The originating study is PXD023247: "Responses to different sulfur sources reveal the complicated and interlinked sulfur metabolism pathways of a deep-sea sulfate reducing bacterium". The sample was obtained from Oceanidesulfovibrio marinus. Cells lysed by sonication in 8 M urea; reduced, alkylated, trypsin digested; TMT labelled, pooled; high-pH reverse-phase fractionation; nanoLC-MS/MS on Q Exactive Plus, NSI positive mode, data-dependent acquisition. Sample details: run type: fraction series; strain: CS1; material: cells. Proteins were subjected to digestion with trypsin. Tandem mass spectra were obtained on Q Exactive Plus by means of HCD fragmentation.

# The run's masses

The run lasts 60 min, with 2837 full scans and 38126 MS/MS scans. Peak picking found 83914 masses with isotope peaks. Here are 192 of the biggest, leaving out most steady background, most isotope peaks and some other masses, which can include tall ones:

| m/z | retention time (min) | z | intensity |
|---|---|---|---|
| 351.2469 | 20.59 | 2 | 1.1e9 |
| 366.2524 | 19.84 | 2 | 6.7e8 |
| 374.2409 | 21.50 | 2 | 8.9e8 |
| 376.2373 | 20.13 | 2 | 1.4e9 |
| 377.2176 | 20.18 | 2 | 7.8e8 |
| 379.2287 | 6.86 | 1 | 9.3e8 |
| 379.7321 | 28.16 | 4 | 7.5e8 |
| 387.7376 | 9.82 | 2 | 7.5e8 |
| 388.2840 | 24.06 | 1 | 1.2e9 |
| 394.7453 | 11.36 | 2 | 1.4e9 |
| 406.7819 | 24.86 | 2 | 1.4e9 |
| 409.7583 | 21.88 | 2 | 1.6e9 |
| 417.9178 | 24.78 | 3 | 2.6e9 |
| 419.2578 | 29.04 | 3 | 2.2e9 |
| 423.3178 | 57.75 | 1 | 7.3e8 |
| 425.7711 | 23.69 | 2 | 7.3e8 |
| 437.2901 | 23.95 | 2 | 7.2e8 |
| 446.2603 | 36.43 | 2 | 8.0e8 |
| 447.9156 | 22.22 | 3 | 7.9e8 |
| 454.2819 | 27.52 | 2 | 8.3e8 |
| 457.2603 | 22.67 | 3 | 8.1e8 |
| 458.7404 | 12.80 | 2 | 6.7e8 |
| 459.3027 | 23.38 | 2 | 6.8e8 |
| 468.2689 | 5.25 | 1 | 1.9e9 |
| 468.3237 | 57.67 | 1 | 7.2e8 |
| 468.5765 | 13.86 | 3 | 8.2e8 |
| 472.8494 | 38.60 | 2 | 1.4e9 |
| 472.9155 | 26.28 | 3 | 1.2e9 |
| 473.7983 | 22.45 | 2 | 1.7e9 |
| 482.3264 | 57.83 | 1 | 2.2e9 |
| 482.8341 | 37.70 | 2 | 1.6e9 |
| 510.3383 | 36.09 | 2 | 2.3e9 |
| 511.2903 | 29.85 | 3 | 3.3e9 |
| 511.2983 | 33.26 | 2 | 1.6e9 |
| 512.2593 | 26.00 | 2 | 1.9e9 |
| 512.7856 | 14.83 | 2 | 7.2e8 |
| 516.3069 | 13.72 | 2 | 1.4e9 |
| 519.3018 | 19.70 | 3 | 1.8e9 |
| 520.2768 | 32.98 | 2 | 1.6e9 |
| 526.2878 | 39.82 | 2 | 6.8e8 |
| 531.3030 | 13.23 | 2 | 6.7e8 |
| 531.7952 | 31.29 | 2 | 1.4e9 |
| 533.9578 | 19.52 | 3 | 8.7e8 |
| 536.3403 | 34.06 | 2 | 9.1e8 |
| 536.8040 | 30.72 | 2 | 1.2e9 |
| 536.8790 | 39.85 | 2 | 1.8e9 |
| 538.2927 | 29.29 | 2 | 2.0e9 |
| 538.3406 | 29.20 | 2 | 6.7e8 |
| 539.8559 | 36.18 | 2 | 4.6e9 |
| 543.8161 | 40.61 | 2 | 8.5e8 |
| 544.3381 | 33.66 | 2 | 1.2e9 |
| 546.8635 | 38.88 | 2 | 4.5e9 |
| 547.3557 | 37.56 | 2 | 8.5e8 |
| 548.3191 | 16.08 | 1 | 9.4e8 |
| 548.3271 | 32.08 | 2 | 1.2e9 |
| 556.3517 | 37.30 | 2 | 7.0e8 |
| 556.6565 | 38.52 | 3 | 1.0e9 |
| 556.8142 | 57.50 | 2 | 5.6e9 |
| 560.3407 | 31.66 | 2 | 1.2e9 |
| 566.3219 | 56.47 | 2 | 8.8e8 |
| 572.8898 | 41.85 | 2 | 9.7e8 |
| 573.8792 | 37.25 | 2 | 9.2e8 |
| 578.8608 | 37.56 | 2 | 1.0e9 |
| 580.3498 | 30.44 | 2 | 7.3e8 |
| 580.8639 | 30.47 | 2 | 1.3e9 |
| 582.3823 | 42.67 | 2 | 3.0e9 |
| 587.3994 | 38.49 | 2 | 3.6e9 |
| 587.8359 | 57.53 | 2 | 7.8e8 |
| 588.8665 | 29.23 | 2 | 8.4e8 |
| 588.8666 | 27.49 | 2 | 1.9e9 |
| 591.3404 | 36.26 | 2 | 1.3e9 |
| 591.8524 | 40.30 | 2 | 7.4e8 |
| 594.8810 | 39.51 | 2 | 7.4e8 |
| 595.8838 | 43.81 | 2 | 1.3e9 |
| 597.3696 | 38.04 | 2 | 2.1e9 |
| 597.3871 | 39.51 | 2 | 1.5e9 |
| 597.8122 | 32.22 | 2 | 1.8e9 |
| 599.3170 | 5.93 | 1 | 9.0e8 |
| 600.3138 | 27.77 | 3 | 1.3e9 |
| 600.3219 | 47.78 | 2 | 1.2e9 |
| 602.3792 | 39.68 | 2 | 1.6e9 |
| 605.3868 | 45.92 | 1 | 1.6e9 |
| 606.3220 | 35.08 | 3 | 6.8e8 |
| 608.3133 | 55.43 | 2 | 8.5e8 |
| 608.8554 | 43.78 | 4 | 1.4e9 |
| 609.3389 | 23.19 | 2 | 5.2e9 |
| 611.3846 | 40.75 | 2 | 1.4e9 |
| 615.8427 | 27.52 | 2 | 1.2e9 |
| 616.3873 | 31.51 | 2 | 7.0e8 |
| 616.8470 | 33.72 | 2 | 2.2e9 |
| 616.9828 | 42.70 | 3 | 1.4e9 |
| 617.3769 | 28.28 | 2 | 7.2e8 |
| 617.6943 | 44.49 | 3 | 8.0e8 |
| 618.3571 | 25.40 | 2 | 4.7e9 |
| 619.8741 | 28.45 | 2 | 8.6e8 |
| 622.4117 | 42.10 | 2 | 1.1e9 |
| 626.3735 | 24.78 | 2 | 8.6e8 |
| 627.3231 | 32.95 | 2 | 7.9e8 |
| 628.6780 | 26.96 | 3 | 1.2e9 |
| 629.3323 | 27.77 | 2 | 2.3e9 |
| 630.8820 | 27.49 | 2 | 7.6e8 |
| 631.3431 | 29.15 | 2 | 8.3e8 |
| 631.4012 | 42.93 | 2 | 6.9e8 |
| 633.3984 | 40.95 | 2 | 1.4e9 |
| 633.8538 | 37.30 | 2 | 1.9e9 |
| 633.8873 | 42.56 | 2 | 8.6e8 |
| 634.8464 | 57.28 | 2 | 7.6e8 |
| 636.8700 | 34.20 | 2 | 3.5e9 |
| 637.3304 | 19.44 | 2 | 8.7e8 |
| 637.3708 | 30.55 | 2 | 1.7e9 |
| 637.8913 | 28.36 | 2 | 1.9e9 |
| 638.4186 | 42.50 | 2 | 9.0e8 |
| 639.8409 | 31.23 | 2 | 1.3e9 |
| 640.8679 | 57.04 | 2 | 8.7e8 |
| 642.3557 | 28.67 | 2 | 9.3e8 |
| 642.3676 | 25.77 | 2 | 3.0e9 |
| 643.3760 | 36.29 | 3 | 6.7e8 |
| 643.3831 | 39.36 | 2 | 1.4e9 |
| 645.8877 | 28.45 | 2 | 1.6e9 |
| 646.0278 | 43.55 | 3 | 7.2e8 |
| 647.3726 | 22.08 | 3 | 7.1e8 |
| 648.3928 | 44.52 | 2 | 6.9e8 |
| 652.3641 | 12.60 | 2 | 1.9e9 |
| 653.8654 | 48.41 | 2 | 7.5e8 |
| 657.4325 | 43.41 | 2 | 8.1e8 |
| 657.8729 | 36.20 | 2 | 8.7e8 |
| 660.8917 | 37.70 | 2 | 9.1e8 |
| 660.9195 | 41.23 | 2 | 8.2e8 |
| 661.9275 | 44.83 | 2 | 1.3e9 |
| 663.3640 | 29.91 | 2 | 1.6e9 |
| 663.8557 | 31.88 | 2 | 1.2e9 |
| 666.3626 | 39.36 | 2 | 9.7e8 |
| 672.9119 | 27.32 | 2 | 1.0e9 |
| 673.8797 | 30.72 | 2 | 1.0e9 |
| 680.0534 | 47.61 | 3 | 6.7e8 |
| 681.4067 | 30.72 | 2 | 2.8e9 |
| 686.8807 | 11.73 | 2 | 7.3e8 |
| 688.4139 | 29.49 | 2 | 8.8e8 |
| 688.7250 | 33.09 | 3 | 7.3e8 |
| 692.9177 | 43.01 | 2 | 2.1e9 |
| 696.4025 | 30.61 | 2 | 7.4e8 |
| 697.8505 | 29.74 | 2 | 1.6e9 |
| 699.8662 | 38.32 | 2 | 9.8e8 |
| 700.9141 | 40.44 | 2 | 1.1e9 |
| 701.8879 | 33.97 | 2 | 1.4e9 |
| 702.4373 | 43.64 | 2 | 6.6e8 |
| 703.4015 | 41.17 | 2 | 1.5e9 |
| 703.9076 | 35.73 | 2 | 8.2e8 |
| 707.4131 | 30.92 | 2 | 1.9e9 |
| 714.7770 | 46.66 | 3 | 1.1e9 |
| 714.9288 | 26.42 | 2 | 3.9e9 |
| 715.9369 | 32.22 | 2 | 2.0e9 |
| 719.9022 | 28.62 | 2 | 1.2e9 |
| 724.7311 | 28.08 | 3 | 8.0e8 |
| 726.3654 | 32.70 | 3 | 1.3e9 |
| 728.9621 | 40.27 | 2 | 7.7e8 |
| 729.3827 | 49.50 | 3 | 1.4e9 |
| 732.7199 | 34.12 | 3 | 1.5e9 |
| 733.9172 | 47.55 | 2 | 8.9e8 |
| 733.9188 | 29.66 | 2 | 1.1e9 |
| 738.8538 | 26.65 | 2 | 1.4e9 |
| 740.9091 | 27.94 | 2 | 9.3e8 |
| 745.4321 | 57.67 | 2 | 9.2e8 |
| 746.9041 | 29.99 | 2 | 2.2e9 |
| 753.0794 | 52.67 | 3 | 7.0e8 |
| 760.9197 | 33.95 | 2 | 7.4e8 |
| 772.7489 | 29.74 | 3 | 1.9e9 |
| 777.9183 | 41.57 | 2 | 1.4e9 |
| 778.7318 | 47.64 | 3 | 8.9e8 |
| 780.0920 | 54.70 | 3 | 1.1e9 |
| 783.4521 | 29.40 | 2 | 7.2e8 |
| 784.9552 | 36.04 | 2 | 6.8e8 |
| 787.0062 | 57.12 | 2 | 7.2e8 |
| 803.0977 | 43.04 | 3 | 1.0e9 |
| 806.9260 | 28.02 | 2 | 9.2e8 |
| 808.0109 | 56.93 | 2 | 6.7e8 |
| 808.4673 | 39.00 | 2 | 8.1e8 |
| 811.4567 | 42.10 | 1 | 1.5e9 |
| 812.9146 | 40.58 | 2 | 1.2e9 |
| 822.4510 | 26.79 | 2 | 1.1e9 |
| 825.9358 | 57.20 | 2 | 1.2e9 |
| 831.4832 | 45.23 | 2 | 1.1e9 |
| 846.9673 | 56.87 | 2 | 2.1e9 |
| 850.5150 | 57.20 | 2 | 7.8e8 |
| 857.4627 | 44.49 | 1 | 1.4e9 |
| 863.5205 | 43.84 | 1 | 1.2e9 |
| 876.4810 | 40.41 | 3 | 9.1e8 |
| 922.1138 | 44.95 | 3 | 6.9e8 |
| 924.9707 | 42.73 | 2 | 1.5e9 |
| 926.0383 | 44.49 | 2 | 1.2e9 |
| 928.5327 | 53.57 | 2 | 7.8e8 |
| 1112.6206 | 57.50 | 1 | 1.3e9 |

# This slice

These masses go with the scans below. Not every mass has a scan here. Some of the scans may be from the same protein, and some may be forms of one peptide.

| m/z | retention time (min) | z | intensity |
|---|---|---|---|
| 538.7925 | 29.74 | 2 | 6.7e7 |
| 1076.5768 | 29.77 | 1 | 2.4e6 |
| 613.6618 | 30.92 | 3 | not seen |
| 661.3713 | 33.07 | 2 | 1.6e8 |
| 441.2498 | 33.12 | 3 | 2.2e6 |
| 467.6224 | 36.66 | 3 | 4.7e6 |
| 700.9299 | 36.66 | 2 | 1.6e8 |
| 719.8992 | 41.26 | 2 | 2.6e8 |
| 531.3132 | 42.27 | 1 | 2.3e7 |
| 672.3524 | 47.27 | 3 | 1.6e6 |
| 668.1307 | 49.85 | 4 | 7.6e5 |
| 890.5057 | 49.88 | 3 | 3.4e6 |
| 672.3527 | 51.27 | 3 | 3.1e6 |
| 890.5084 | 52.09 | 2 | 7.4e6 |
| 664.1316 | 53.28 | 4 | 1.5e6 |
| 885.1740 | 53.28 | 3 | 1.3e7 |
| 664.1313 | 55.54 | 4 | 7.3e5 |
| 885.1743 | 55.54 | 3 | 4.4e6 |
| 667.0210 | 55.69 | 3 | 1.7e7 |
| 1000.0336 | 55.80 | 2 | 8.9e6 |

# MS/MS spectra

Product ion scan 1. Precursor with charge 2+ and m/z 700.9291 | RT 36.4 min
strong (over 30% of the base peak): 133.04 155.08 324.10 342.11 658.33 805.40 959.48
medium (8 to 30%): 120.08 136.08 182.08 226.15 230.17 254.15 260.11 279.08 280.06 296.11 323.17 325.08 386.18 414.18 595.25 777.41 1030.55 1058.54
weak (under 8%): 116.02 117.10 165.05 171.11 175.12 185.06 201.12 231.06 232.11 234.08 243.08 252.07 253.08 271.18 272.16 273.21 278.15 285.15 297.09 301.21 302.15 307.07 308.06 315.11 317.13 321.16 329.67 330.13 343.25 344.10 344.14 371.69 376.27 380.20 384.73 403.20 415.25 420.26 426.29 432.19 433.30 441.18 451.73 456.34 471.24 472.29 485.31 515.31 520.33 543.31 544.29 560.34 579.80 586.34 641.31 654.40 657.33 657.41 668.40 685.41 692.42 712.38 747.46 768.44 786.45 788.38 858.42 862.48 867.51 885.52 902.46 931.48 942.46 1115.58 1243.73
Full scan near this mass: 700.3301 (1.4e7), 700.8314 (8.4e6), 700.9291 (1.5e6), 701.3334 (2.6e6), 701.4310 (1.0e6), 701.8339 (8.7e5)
Peak assignments: 230.17 -> tag ion, 768.44 -> b5, 654.40 -> b4, 376.27 -> y1, 747.46 -> y5, 426.29 -> b2, 692.42 -> precursor-NH3++, 520.33 -> y3, 862.48 -> y6, 433.30 -> y2
Best candidate: (+229.16)-PVLDNLSGK(+229.16) (probable)

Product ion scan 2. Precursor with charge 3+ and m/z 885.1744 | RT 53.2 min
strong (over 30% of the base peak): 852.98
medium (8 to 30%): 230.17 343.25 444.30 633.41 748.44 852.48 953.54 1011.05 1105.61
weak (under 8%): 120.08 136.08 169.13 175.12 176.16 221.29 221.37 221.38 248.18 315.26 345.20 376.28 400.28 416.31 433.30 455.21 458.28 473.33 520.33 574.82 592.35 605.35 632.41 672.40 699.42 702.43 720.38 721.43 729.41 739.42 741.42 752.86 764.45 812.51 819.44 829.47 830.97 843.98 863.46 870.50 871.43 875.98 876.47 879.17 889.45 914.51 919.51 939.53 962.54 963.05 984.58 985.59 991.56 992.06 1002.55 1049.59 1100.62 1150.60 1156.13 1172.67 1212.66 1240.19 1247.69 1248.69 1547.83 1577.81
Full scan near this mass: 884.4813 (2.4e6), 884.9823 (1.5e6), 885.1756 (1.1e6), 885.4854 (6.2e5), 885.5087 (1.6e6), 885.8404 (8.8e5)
Against scan 1, this peptide measures about 1252.66 Da heavier. Recurring here: that scan's y1, y2 and y3.
Peak assignments: 633.41 -> y4, 1011.05 -> b17++, 444.30 -> b2, 230.17 -> tag ion, 748.44 -> y5, 953.54 -> b16++, 343.25 -> b1, 1105.61 -> y19++, 721.43 -> y11++, 376.28 -> y1, 963.05 -> y16++, 1156.13 -> y20++, 879.17 -> precursor-H2O+++, 1212.66 -> b10, 315.26 -> a1, 741.42 -> b12++, 520.33 -> y3, 1172.67 -> y9, 992.06 -> y17++ isotope, 729.41 -> b5, 672.40 -> b4, 433.30 -> y2, 914.51 -> y15++, 863.46 -> y6, 830.97 -> b14-NH3++, 829.47 -> y13++, 991.56 -> y17++, 416.31 -> a2
Best candidate: (+229.16)-LTPMGPGISELRPVLDN(+0.98)LSGK(+229.16) (secure)

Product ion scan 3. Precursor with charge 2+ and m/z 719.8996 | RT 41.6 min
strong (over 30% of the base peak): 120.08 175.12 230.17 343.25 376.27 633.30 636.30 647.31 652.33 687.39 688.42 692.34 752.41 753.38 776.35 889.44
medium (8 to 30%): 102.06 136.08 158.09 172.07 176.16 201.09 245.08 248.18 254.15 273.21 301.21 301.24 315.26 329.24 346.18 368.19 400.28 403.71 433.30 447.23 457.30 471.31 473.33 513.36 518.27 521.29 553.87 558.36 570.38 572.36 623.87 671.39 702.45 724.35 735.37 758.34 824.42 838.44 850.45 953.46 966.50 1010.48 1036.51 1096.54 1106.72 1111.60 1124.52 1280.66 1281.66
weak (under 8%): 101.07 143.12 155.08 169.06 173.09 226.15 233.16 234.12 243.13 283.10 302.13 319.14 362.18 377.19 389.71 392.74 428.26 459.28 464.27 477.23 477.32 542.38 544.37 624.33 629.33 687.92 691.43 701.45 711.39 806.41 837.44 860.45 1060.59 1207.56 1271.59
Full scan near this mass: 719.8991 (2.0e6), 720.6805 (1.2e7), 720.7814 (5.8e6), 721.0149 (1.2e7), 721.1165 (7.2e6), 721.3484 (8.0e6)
Peak assignments: 230.17 -> tag ion, 120.08 -> imm(F), 343.25 -> b1, 752.41 -> y6, 687.39 -> b4, 175.12 -> y1, 315.26 -> a1, 572.36 -> b3, 850.45 -> b5, 136.08 -> imm(Y), 1096.54 -> y9, 471.31 -> b2, 158.09 -> y1-NH3, 362.18 -> y3-NH3, 101.07 -> imm(Q), 1060.59 -> b7, 711.39 -> precursor-NH3++, 544.37 -> a3
Best candidate: (+229.16)-IQTDYPIFGR (secure)
Looks chimeric with: (+229.16)-AYGMTAEGNFLEEATGNR [z=3] - 346.18 -> y3, 447.23 -> y4, 464.27 -> b2, 518.27 -> y5, 521.29 -> b3, 647.31 -> y6, 652.33 -> b4, 753.38 -> b5, 776.35 -> y7, 824.42 -> b6, 889.44 -> y8, 953.46 -> b7, 1010.48 -> b8, 1036.51 -> y9, 1124.52 -> b9, 1271.59 -> b10

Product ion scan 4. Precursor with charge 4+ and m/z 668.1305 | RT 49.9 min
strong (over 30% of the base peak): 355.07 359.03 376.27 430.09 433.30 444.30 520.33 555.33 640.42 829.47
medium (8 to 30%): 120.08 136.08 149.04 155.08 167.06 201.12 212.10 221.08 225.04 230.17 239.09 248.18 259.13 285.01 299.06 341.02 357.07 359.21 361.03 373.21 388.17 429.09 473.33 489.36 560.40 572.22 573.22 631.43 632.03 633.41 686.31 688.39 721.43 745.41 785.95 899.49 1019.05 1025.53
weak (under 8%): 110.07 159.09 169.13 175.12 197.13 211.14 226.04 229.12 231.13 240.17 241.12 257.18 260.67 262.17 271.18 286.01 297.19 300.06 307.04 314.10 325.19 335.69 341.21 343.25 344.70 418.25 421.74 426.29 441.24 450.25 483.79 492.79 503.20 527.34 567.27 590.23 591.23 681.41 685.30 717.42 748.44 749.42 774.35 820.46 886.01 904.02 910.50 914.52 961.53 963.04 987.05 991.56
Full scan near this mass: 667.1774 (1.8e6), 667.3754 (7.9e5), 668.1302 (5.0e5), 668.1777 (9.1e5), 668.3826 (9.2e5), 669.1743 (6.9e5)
Compared with scan 2, the neutral mass is about 15.99 Da heavier. The peaks in common include that scan's y2, y3, y4, y5, y11++, y13++, y15++ and y17++. Shifted by that mass, divided by the ion's charge: scan 2's b4 to 688.39, b5 to 745.41, b12++ to 749.42, b16++ to 961.53, b17++ to 1019.05.
Peak assignments: 520.33 -> y3, 376.27 -> y1, 829.47 -> y13++, 433.30 -> y2, 444.30 -> b2, 745.41 -> b5, 230.17 -> tag ion, 688.39 -> b4, 899.49 -> b7, 633.41 -> y4, 1019.05 -> b17++, 785.95 -> y12++, 721.43 -> y11++, 212.10 -> GPG internal, 914.52 -> y15++, 886.01 -> y14++, 748.44 -> y5, 343.25 -> b1, 260.67 -> y3++, 991.56 -> y17++, 961.53 -> b16++, 820.46 -> y13-H2O++, 717.42 -> a5, 904.02 -> b15++, 749.42 -> b12++, 681.41 -> b5-CH4SO, 325.19 -> GPGI internal, 426.29 -> b2-H2O
Best candidate: (+229.16)-LTPM(+15.99)GPGISELRPVLDN(+0.98)LSGK(+229.16) (secure)

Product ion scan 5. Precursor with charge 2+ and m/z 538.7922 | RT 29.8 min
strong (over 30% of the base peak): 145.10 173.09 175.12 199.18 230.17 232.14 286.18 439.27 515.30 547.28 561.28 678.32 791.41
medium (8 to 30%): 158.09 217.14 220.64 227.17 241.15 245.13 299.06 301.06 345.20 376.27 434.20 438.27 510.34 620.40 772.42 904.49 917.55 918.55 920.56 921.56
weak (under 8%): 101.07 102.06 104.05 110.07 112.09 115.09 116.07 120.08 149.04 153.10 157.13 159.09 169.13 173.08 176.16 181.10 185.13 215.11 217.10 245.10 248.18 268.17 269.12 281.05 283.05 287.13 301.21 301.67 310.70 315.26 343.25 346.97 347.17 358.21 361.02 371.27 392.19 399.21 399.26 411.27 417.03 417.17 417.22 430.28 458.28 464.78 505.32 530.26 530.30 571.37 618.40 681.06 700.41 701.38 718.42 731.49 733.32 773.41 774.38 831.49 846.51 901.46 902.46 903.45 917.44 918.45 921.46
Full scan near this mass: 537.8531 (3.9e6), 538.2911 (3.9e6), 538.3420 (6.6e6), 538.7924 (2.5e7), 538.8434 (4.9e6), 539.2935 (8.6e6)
Peak assignments: 173.09 -> b2, 678.32 -> y6, 232.14 -> y2, 791.41 -> y7, 286.18 -> b3, 145.10 -> a2, 547.28 -> y5, 175.12 -> y1, 199.18 -> II-CO internal, 434.20 -> y4, 904.49 -> y8, 227.17 -> II internal, 217.14 -> IM-CO internal, 158.09 -> y1-NH3, 245.13 -> IM internal, 399.26 -> b4, 347.17 -> y3, 112.09 -> imm(R-NH3), 417.17 -> y4-NH3, 185.13 -> AI internal, 358.21 -> IIM internal, 215.11 -> y2-NH3, 157.13 -> AI-CO internal, 268.17 -> b3-H2O, 371.27 -> a4, 530.26 -> y5-NH3, 902.46 -> b9, 774.38 -> y7-NH3, 530.30 -> b5, 104.05 -> imm(M)
Best candidate: TAIIMLSDGR (secure)

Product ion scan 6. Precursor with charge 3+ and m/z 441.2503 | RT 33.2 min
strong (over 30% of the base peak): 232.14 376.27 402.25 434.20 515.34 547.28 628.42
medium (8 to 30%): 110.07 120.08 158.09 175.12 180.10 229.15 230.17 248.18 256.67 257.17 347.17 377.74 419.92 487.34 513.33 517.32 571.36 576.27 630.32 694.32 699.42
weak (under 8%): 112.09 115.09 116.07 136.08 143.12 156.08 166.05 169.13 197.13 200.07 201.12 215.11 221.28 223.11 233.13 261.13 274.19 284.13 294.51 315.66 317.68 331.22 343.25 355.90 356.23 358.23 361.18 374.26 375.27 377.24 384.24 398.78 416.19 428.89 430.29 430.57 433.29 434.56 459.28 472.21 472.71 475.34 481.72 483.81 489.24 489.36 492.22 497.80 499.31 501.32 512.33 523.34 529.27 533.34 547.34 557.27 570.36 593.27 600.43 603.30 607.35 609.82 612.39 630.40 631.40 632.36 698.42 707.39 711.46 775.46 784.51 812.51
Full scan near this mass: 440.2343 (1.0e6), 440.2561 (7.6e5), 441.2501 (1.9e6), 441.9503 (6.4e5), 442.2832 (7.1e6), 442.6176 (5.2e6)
Against scan 5, the neutral mass is about 245.16 Da heavier. The peaks in common include that scan's y1, y2, y3, y4 and y5. Moved by the same mass: scan 5's b5 to 775.46.
Peak assignments: 515.34 -> b3, 232.14 -> y2, 402.25 -> b2, 628.42 -> b4, 547.28 -> y5, 434.20 -> y4, 230.17 -> tag ion, 175.12 -> y1, 630.32 -> y6-CH4SO, 419.92 -> precursor-CH4SO+++, 694.32 -> y6, 487.34 -> a3, 347.17 -> y3, 158.09 -> y1-NH3, 775.46 -> b5, 233.13 -> IM(+15.99)-CO internal, 331.22 -> b1, 215.11 -> y2-NH3, 112.09 -> imm(R-NH3), 374.26 -> a2, 600.43 -> a4, 711.46 -> b5-CH4SO, 261.13 -> IM(+15.99) internal, 529.27 -> y5-H2O, 384.24 -> b2-H2O, 201.12 -> LS internal
Best candidate: (+229.16)-TAIIM(+15.99)LSDGR (secure)
Looks chimeric with: (+229.16)-SLSLLSQGER [z=3] - 361.18 -> y3, 430.29 -> b2, 489.24 -> y4, 517.32 -> b3, 576.27 -> y5, 630.40 -> b4

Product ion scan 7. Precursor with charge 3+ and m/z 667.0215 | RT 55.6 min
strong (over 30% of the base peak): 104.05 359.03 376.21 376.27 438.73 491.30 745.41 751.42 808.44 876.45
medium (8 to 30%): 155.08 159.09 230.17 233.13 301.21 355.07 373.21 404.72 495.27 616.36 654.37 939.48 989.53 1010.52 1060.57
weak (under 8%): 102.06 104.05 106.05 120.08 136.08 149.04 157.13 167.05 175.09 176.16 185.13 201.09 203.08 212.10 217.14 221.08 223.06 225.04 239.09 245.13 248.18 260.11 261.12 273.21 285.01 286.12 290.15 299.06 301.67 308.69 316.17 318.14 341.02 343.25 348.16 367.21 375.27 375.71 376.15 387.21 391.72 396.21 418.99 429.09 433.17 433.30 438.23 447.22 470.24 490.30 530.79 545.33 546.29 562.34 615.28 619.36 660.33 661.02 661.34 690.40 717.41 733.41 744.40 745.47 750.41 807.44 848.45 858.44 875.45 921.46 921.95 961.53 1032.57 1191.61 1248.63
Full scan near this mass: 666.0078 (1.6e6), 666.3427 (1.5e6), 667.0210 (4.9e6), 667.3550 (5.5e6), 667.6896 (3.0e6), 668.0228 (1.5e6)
Peak assignments: 745.41 -> b5, 104.05 -> imm(M), 876.45 -> b6, 808.44 -> y5, 751.42 -> y4, 376.27 -> y1, 376.21 -> y4++, 491.30 -> y2, 654.37 -> y3, 939.48 -> y6, 230.17 -> tag ion, 1060.57 -> b8, 404.72 -> y5++, 155.08 -> GP internal, 233.13 -> PY-CO internal, 989.53 -> b7, 616.36 -> b4, 301.21 -> b1, 1010.52 -> y7, 136.08 -> imm(Y), 545.33 -> b3, 102.06 -> imm(E), 261.12 -> PY internal, 1248.63 -> b10, 316.17 -> PFA internal, 848.45 -> a6, 1191.61 -> b9, 203.08 -> AM internal, 376.15 -> PYD internal, 470.24 -> y6++, 260.11 -> AMG internal, 318.14 -> GPY internal, 661.34 -> precursor-NH3+++, 175.09 -> AM-CO internal, 185.13 -> LA internal, 348.16 -> FAE internal, 201.09 -> AE internal, 433.17 -> GPYD internal, 961.53 -> a7, 273.21 -> a1, 245.13 -> ML internal, 858.44 -> b6-H2O, 217.14 -> ML-CO internal, 120.08 -> imm(F), 1032.57 -> a8, 367.21 -> y4-H2O++, 661.02 -> precursor-H2O+++, 286.12 -> MGP internal, 717.41 -> a5, 157.13 -> LA-CO internal, 396.21 -> y5-NH3++, 733.41 -> y4-H2O
Best candidate: (+229.16)-APFAEMLAMGPYDK(+229.16) (secure)

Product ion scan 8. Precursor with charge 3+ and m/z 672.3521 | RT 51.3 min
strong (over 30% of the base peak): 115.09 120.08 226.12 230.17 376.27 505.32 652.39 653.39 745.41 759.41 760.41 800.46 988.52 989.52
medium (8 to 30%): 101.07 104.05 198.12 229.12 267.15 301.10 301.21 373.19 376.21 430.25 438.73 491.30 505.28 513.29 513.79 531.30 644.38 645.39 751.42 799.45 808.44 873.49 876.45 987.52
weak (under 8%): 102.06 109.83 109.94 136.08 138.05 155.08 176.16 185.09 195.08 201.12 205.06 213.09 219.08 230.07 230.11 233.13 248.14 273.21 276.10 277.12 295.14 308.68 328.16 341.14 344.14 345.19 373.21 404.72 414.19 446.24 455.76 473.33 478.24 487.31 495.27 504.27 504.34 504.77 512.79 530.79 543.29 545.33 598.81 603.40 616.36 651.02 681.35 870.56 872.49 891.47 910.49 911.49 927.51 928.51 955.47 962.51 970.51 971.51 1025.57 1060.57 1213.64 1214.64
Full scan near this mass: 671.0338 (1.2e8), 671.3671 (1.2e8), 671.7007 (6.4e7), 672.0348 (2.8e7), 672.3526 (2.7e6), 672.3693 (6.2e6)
Against scan 7, this peptide measures about 15.99 Da heavier. Recurring here: that scan's b7, b8, y1, y2, y4, y4++, y5 and y5++. Shifted by that mass, divided by the ion's charge: scan 7's y6 to 955.47, y6++ to 478.24.
Peak assignments: 989.52 -> b7, 376.27 -> y1, 120.08 -> imm(F), 745.41 -> b5, 230.17 -> tag ion, 876.45 -> b6, 808.44 -> y5, 104.05 -> imm(M), 751.42 -> y4, 491.30 -> y2, 376.21 -> y4++, 301.21 -> b1, 616.36 -> b4, 651.02 -> precursor-CH4SO+++, 955.47 -> y6, 891.47 -> y6-CH4SO, 1060.57 -> b8, 404.72 -> y5++, 478.24 -> y6++, 545.33 -> b3, 446.24 -> y6-CH4SO++, 971.51 -> b7-H2O, 273.21 -> a1, 136.08 -> imm(Y), 102.06 -> imm(E), 962.51 -> y7-CH4SO, 276.10 -> AM(+15.99)G internal
Best candidate: (+229.16)-APFAEMLAM(+15.99)GPYDK(+229.16) (secure)

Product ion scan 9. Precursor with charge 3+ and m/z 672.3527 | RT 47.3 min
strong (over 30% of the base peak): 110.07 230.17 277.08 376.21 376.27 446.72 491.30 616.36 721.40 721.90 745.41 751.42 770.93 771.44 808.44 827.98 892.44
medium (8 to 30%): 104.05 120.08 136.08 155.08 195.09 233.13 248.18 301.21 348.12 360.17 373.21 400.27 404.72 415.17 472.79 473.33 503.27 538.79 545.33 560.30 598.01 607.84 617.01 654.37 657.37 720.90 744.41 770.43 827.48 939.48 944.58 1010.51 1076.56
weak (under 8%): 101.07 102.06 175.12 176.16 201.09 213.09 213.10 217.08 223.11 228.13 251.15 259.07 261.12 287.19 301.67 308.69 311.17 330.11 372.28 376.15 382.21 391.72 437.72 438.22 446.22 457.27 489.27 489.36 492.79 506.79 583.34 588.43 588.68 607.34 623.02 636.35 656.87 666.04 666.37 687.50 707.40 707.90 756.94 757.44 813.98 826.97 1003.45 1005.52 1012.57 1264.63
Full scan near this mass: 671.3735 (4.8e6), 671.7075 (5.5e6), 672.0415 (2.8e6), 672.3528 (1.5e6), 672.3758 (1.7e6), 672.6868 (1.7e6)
Same precursor as scan 8, but 4 min earlier. A modification may sit on another residue here, which would move the fragments between the two sites. The peaks in common include that scan's b4, b5, y1, y2, y4, y4++, y5 and y5++.
Peak assignments: 376.27 -> y1, 808.44 -> y5, 892.44 -> b6, 751.42 -> y4, 376.21 -> y4++, 616.36 -> b4, 745.41 -> b5, 491.30 -> y2, 230.17 -> tag ion, 939.48 -> y6, 545.33 -> b3, 348.12 -> AEM(+15.99) internal, 654.37 -> y3, 404.72 -> y5++, 136.08 -> imm(Y), 120.08 -> imm(F), 301.21 -> b1, 1076.56 -> b8, 1010.51 -> y7, 104.05 -> imm(M), 636.35 -> y3-H2O, 102.06 -> imm(E), 1005.52 -> b7, 330.11 -> AEM(+15.99)-H2O internal, 1012.57 -> b8-CH4SO, 376.15 -> PYD internal, 1264.63 -> b10
Best candidate: (+229.16)-APFAEM(+15.99)LAMGPYDK(+229.16) (secure)

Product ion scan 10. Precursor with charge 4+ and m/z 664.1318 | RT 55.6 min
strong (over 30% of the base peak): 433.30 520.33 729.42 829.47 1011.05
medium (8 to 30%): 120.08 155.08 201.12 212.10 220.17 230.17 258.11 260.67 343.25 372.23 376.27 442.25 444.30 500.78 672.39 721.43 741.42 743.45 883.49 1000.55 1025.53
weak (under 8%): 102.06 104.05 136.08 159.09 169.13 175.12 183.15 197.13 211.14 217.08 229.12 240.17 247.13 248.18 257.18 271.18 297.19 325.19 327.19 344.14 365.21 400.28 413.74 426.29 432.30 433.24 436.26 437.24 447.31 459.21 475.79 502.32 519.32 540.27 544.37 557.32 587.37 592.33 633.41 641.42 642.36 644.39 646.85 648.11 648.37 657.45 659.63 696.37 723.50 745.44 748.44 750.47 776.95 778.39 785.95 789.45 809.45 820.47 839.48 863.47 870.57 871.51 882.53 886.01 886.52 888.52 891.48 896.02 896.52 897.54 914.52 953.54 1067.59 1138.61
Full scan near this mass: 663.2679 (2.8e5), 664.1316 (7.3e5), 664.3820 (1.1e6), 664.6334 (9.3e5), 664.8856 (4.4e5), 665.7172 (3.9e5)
Same neutral mass as scan 2, at another charge, but 2 min later. Recurring here: scan 2's y2, y3, y4, y5, y6, y11++, y13++ and y15++.
Peak assignments: 520.33 -> y3, 433.30 -> y2, 1011.05 -> b17++, 729.42 -> b5, 829.47 -> y13++, 376.27 -> y1, 883.49 -> b7, 444.30 -> b2, 672.39 -> b4, 230.17 -> tag ion, 260.67 -> y3++, 201.12 -> IS internal, 155.08 -> GP internal, 741.42 -> b12++, 212.10 -> GPG internal, 343.25 -> b1, 721.43 -> y11++, 953.54 -> b16++, 914.52 -> y15++, 633.41 -> y4, 820.47 -> y13-H2O++, 785.95 -> y12++, 104.05 -> imm(M), 748.44 -> y5, 886.52 -> y14++ isotope, 839.48 -> b14++, 169.13 -> PV-CO internal, 659.63 -> precursor-H2O++++, 344.14 -> LDN(+0.98) internal, 896.52 -> b15++ isotope, 886.01 -> y14++, 1067.59 -> b18++, 197.13 -> PV internal, 776.95 -> y12-H2O++, 229.12 -> LD internal, 102.06 -> imm(E), 426.29 -> b2-H2O, 540.27 -> PVLDN(+0.98) internal, 325.19 -> GPGI internal, 642.36 -> y16+++, 896.02 -> b15++, 502.32 -> y3-H2O, 217.08 -> SE internal, 863.47 -> y6
Best candidate: (+229.16)-LTPMGPGISELRPVLDN(+0.98)LSGK(+229.16) (secure)

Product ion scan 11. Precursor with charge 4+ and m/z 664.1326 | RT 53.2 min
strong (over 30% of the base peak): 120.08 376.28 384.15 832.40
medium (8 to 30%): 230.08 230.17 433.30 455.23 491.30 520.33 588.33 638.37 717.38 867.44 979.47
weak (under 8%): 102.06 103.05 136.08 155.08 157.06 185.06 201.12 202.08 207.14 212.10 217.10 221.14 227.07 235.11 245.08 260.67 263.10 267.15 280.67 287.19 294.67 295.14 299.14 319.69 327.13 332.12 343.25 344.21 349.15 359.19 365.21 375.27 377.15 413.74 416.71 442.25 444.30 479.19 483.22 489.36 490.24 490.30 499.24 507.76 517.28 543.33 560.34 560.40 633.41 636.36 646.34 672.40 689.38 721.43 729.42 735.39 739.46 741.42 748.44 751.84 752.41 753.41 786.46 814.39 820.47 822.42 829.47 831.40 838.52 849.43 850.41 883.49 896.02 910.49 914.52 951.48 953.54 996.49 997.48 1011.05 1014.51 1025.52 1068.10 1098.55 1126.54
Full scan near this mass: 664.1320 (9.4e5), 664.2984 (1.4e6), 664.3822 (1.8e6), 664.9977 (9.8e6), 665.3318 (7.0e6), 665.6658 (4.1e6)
Same neutral mass as scan 2, at another charge and at about the same time. Shared peaks include that scan's y1, y2, y3, y4, y5, y11++, y13++ and y15++.
Peak assignments: 376.28 -> y1, 520.33 -> y3, 230.17 -> tag ion, 433.30 -> y2, 729.42 -> b5, 829.47 -> y13++, 883.49 -> b7, 444.30 -> b2, 1011.05 -> b17++, 672.40 -> b4, 102.06 -> imm(E), 633.41 -> y4, 953.54 -> b16++, 748.44 -> y5, 721.43 -> y11++, 741.42 -> b12++, 820.47 -> y13-H2O++, 260.67 -> y3++, 343.25 -> b1, 914.52 -> y15++, 896.02 -> b15++
Best candidate: (+229.16)-LTPMGPGISELRPVLDN(+0.98)LSGK(+229.16) (secure)

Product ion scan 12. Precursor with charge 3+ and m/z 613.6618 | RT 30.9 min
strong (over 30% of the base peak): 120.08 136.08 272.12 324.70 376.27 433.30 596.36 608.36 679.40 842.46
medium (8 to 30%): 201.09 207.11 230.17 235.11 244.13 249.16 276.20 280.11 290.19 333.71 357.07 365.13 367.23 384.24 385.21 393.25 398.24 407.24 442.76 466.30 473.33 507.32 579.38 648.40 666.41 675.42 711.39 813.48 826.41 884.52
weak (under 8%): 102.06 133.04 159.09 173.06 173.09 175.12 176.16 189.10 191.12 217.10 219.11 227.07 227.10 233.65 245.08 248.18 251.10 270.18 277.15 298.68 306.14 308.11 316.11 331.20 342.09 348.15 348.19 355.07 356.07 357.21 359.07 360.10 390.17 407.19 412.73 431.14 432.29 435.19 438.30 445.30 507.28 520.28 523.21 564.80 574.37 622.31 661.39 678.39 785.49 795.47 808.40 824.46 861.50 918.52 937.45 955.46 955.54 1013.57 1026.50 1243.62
Peak assignments: 433.30 -> y2, 136.08 -> imm(Y), 376.27 -> y1, 120.08 -> imm(F), 596.36 -> y3, 324.70 -> b4-H2O++, 466.30 -> b2, 666.41 -> b4, 579.38 -> b3, 333.71 -> b4++, 230.17 -> tag ion, 398.24 -> b5-H2O++, 367.23 -> b1, 711.39 -> y4, 826.41 -> y5, 648.40 -> b4-H2O, 201.09 -> AE internal, 290.19 -> b3++, 442.76 -> b6++, 813.48 -> b5, 884.52 -> b6, 407.24 -> b5++, 235.11 -> SF internal, 207.11 -> SF-CO internal, 955.46 -> y6, 1243.62 -> b9, 795.47 -> b5-H2O, 173.09 -> AE-CO internal, 342.09 -> EDD-H2O internal, 102.06 -> imm(E), 431.14 -> AEDD internal, 219.11 -> FA internal, 316.11 -> AED internal, 937.45 -> y6-H2O, 435.19 -> SFAE internal, 298.68 -> y3++, 360.10 -> EDD internal, 622.31 -> b9++, 808.40 -> y5-H2O, 785.49 -> a5, 1013.57 -> b7, 1026.50 -> y7, 564.80 -> b8++, 227.07 -> ED-H2O internal, 306.14 -> SFA internal, 245.08 -> ED internal, 191.12 -> FA-CO internal, 438.30 -> a2, 348.19 -> ISF internal, 507.28 -> b7++, 233.65 -> b2++, 217.10 -> SF-H2O internal, 348.15 -> FAE internal
Best candidate: (+229.16)-HVISFAEDDYGK(+229.16) (secure)

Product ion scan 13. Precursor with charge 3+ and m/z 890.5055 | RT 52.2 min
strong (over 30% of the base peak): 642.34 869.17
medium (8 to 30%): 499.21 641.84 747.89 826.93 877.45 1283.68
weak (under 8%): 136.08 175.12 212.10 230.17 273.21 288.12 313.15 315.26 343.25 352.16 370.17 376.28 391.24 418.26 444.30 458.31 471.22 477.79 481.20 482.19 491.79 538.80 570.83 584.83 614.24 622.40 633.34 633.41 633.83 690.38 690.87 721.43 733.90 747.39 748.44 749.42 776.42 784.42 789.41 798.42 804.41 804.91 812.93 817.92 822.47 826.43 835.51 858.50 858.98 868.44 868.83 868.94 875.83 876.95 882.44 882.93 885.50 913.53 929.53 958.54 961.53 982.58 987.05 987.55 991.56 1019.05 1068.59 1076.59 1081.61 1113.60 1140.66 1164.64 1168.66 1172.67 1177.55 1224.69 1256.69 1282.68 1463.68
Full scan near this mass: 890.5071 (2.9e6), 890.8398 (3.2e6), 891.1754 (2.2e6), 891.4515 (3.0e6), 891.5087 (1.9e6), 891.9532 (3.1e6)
The same neutral mass as scan 4, in a different charge state, but 2 min later. Shared peaks include that scan's b12++, b16++, b17++, y1, y4, y5, y11++ and y17++.
Peak assignments: 869.17 -> precursor-CH4SO+++, 444.30 -> b2, 230.17 -> tag ion, 343.25 -> b1, 721.43 -> y11++, 633.41 -> y4, 748.44 -> y5, 776.42 -> y20+++, 1113.60 -> y19++, 1081.61 -> y19-CH4SO++, 376.28 -> y1, 961.53 -> b16++, 1164.64 -> b10-CH4SO, 1172.67 -> y9, 1019.05 -> b17++, 749.42 -> b12++, 315.26 -> a1, 958.54 -> y7-H2O, 991.56 -> y17++
Best candidate: (+229.16)-LTPM(+15.99)GPGISELRPVLDN(+0.98)LSGK(+229.16) (favoured)

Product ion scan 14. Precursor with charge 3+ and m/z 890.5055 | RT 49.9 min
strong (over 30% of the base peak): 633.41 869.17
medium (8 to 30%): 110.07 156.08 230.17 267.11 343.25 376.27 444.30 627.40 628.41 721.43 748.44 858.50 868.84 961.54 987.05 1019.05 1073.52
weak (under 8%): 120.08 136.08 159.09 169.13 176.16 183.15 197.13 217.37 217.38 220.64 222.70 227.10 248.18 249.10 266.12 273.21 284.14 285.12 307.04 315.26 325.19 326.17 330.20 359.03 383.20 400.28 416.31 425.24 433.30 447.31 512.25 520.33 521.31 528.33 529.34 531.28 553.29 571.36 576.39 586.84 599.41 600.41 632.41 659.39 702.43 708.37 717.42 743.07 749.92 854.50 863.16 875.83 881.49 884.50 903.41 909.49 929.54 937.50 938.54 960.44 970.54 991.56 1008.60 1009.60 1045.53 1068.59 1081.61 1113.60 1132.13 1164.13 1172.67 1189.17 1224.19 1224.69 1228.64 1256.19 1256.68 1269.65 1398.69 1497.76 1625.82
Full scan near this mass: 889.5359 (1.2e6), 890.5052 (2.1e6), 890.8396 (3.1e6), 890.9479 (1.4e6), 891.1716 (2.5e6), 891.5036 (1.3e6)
Same neutral mass as scan 4, in a different charge state and at about the same time. Recurring here: that scan's b17++, y1, y2, y3, y4, y5, y11++ and y17++.
Peak assignments: 869.17 -> precursor-CH4SO+++, 633.41 -> y4, 444.30 -> b2, 748.44 -> y5, 230.17 -> tag ion, 1019.05 -> b17++, 343.25 -> b1, 721.43 -> y11++, 376.27 -> y1, 961.54 -> b16++, 1081.61 -> y19-CH4SO++, 1113.60 -> y19++, 884.50 -> precursor-H2O+++, 315.26 -> a1, 520.33 -> y3, 1132.13 -> y20-CH4SO++, 1172.67 -> y9, 1164.13 -> y20++, 325.19 -> GPGI internal, 416.31 -> a2, 1228.64 -> b10, 433.30 -> y2, 991.56 -> y17++, 425.24 -> PVLD internal, 586.84 -> y9++
Best candidate: (+229.16)-LTPM(+15.99)GPGISELRPVLDN(+0.98)LSGK(+229.16) (probable)

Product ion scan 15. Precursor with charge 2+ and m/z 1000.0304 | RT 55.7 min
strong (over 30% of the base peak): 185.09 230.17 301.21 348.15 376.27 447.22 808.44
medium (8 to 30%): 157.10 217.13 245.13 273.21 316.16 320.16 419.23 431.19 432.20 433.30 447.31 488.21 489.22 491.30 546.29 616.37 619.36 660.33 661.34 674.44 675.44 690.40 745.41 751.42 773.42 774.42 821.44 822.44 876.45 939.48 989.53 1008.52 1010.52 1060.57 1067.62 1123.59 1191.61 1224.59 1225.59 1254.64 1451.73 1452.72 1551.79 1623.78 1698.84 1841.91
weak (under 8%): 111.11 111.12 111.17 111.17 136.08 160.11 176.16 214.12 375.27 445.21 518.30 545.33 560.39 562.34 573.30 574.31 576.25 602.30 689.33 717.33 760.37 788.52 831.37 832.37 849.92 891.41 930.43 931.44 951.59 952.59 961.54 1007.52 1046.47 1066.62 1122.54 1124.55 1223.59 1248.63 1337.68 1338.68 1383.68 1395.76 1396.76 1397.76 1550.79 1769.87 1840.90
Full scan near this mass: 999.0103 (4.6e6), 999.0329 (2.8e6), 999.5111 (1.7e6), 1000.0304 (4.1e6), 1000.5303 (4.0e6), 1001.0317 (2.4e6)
The same neutral mass as scan 7, in a different charge state and at about the same time. The peaks in common include that scan's b9, b10, y1, y2, y4, y5, y6 and y7.
Peak assignments: 348.15 -> FAE internal, 376.27 -> y1, 301.21 -> b1, 230.17 -> tag ion, 808.44 -> y5, 273.21 -> a1, 1010.52 -> y7, 939.48 -> y6, 1060.57 -> b8, 1698.84 -> y13, 751.42 -> y4, 745.41 -> b5, 989.53 -> b7, 876.45 -> b6, 1191.61 -> b9, 1123.59 -> y8, 316.16 -> PFA internal, 1623.78 -> b13, 616.37 -> b4, 1254.64 -> y9, 491.30 -> y2, 445.21 -> PFAE internal, 545.33 -> b3, 1248.63 -> b10, 1383.68 -> y10, 849.92 -> y13++, 576.25 -> PFAEM internal, 689.33 -> PFAEML internal, 136.08 -> imm(Y), 961.54 -> a7
Best candidate: (+229.16)-APFAEMLAMGPYDK(+229.16) (secure)

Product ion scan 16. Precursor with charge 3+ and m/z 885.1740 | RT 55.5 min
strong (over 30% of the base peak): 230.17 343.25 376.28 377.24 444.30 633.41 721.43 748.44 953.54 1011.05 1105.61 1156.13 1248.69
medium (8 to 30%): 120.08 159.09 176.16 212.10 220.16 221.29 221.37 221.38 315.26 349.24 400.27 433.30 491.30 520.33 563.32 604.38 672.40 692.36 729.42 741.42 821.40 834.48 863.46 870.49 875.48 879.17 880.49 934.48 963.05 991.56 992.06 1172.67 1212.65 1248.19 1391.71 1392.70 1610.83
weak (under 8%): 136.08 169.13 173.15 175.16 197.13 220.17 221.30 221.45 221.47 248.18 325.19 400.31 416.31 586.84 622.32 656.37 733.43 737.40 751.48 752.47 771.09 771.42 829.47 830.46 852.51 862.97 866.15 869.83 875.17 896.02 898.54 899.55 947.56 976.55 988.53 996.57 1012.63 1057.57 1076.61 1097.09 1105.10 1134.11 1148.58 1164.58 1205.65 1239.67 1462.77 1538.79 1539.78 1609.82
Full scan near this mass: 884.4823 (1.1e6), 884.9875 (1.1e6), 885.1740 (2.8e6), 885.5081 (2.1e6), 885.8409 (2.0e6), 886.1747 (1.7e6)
Same neutral mass as scan 11, at another charge, but 2 min later. The peaks in common include that scan's b17++, y1, y2, y3, y4, y5, y11++ and y13++.
Peak assignments: 230.17 -> tag ion, 444.30 -> b2, 1105.61 -> y19++, 376.28 -> y1, 343.25 -> b1, 721.43 -> y11++, 633.41 -> y4, 1156.13 -> y20++, 748.44 -> y5, 1011.05 -> b17++, 953.54 -> b16++, 1212.65 -> b10, 879.17 -> precursor-H2O+++, 741.42 -> b12++, 1172.67 -> y9, 315.26 -> a1, 963.05 -> y16++, 729.42 -> b5, 520.33 -> y3, 433.30 -> y2, 672.40 -> b4, 212.10 -> GPG internal, 863.46 -> y6, 991.56 -> y17++, 416.31 -> a2, 586.84 -> y9++, 1097.09 -> y19-NH3++, 197.13 -> PV internal, 996.57 -> b8, 976.55 -> y7, 656.37 -> y10-NH3++, 737.40 -> y19+++, 169.13 -> PV-CO internal, 829.47 -> y13++, 325.19 -> GPGI internal, 771.09 -> y20+++, 896.02 -> b15++
Best candidate: (+229.16)-LTPMGPGISELRPVLDN(+0.98)LSGK(+229.16) (secure)

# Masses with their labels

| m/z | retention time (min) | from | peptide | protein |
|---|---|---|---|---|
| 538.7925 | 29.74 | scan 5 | TAIIMLSDGR | OmpA-like domain-containing protein (A0A6P1ZG84) |
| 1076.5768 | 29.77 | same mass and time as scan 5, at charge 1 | TAIIMLSDGR | OmpA-like domain-containing protein (A0A6P1ZG84) |
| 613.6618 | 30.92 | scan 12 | (+229.16)-HVISFAEDDYGK(+229.16) | OmpA-like domain-containing protein (A0A6P1ZG84) |
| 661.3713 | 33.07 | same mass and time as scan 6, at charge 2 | (+229.16)-TAIIM(+15.99)LSDGR | OmpA-like domain-containing protein (A0A6P1ZG84) |
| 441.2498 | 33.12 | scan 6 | (+229.16)-TAIIM(+15.99)LSDGR | OmpA-like domain-containing protein (A0A6P1ZG84) |
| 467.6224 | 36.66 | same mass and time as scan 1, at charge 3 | (+229.16)-PVLDNLSGK(+229.16) | OmpA-like domain-containing protein (A0A6P1ZG84) |
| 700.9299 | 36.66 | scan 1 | (+229.16)-PVLDNLSGK(+229.16) | OmpA-like domain-containing protein (A0A6P1ZG84) |
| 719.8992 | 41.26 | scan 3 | (+229.16)-IQTDYPIFGR | OmpA-like domain-containing protein (A0A6P1ZG84) |
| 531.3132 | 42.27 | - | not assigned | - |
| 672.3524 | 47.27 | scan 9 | (+229.16)-APFAEM(+15.99)LAMGPYDK(+229.16) | OmpA-like domain-containing protein (A0A6P1ZG84) |
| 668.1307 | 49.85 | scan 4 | (+229.16)-LTPM(+15.99)GPGISELRPVLDN(+0.98)LSGK(+229.16) | OmpA-like domain-containing protein (A0A6P1ZG84) |
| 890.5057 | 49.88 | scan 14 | (+229.16)-LTPM(+15.99)GPGISELRPVLDN(+0.98)LSGK(+229.16) | OmpA-like domain-containing protein (A0A6P1ZG84) |
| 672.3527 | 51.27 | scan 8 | (+229.16)-APFAEMLAM(+15.99)GPYDK(+229.16) | OmpA-like domain-containing protein (A0A6P1ZG84) |
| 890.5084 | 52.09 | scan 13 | (+229.16)-LTPM(+15.99)GPGISELRPVLDN(+0.98)LSGK(+229.16) (uncertain) | OmpA-like domain-containing protein (A0A6P1ZG84), if the peptide is right |
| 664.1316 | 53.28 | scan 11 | (+229.16)-LTPMGPGISELRPVLDN(+0.98)LSGK(+229.16) | OmpA-like domain-containing protein (A0A6P1ZG84) |
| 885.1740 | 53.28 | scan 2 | (+229.16)-LTPMGPGISELRPVLDN(+0.98)LSGK(+229.16) | OmpA-like domain-containing protein (A0A6P1ZG84) |
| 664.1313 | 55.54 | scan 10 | (+229.16)-LTPMGPGISELRPVLDN(+0.98)LSGK(+229.16) | OmpA-like domain-containing protein (A0A6P1ZG84) |
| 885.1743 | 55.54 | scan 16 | (+229.16)-LTPMGPGISELRPVLDN(+0.98)LSGK(+229.16) | OmpA-like domain-containing protein (A0A6P1ZG84) |
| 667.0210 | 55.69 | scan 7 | (+229.16)-APFAEMLAMGPYDK(+229.16) | OmpA-like domain-containing protein (A0A6P1ZG84) |
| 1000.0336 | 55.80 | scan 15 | (+229.16)-APFAEMLAMGPYDK(+229.16) | OmpA-like domain-containing protein (A0A6P1ZG84) |

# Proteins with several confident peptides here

- Scans 1, 2, 3, 4, 5, 6, 7, 8, 9, 10, 11, 12, 14, 15 and 16: 6 peptides of OmpA-like domain-containing protein (DQK91_12675, A0A6P1ZG84). These scans cover residues 85-98, 108-148 and 172-183 of its 340 residues. Scan 13 may belong here too.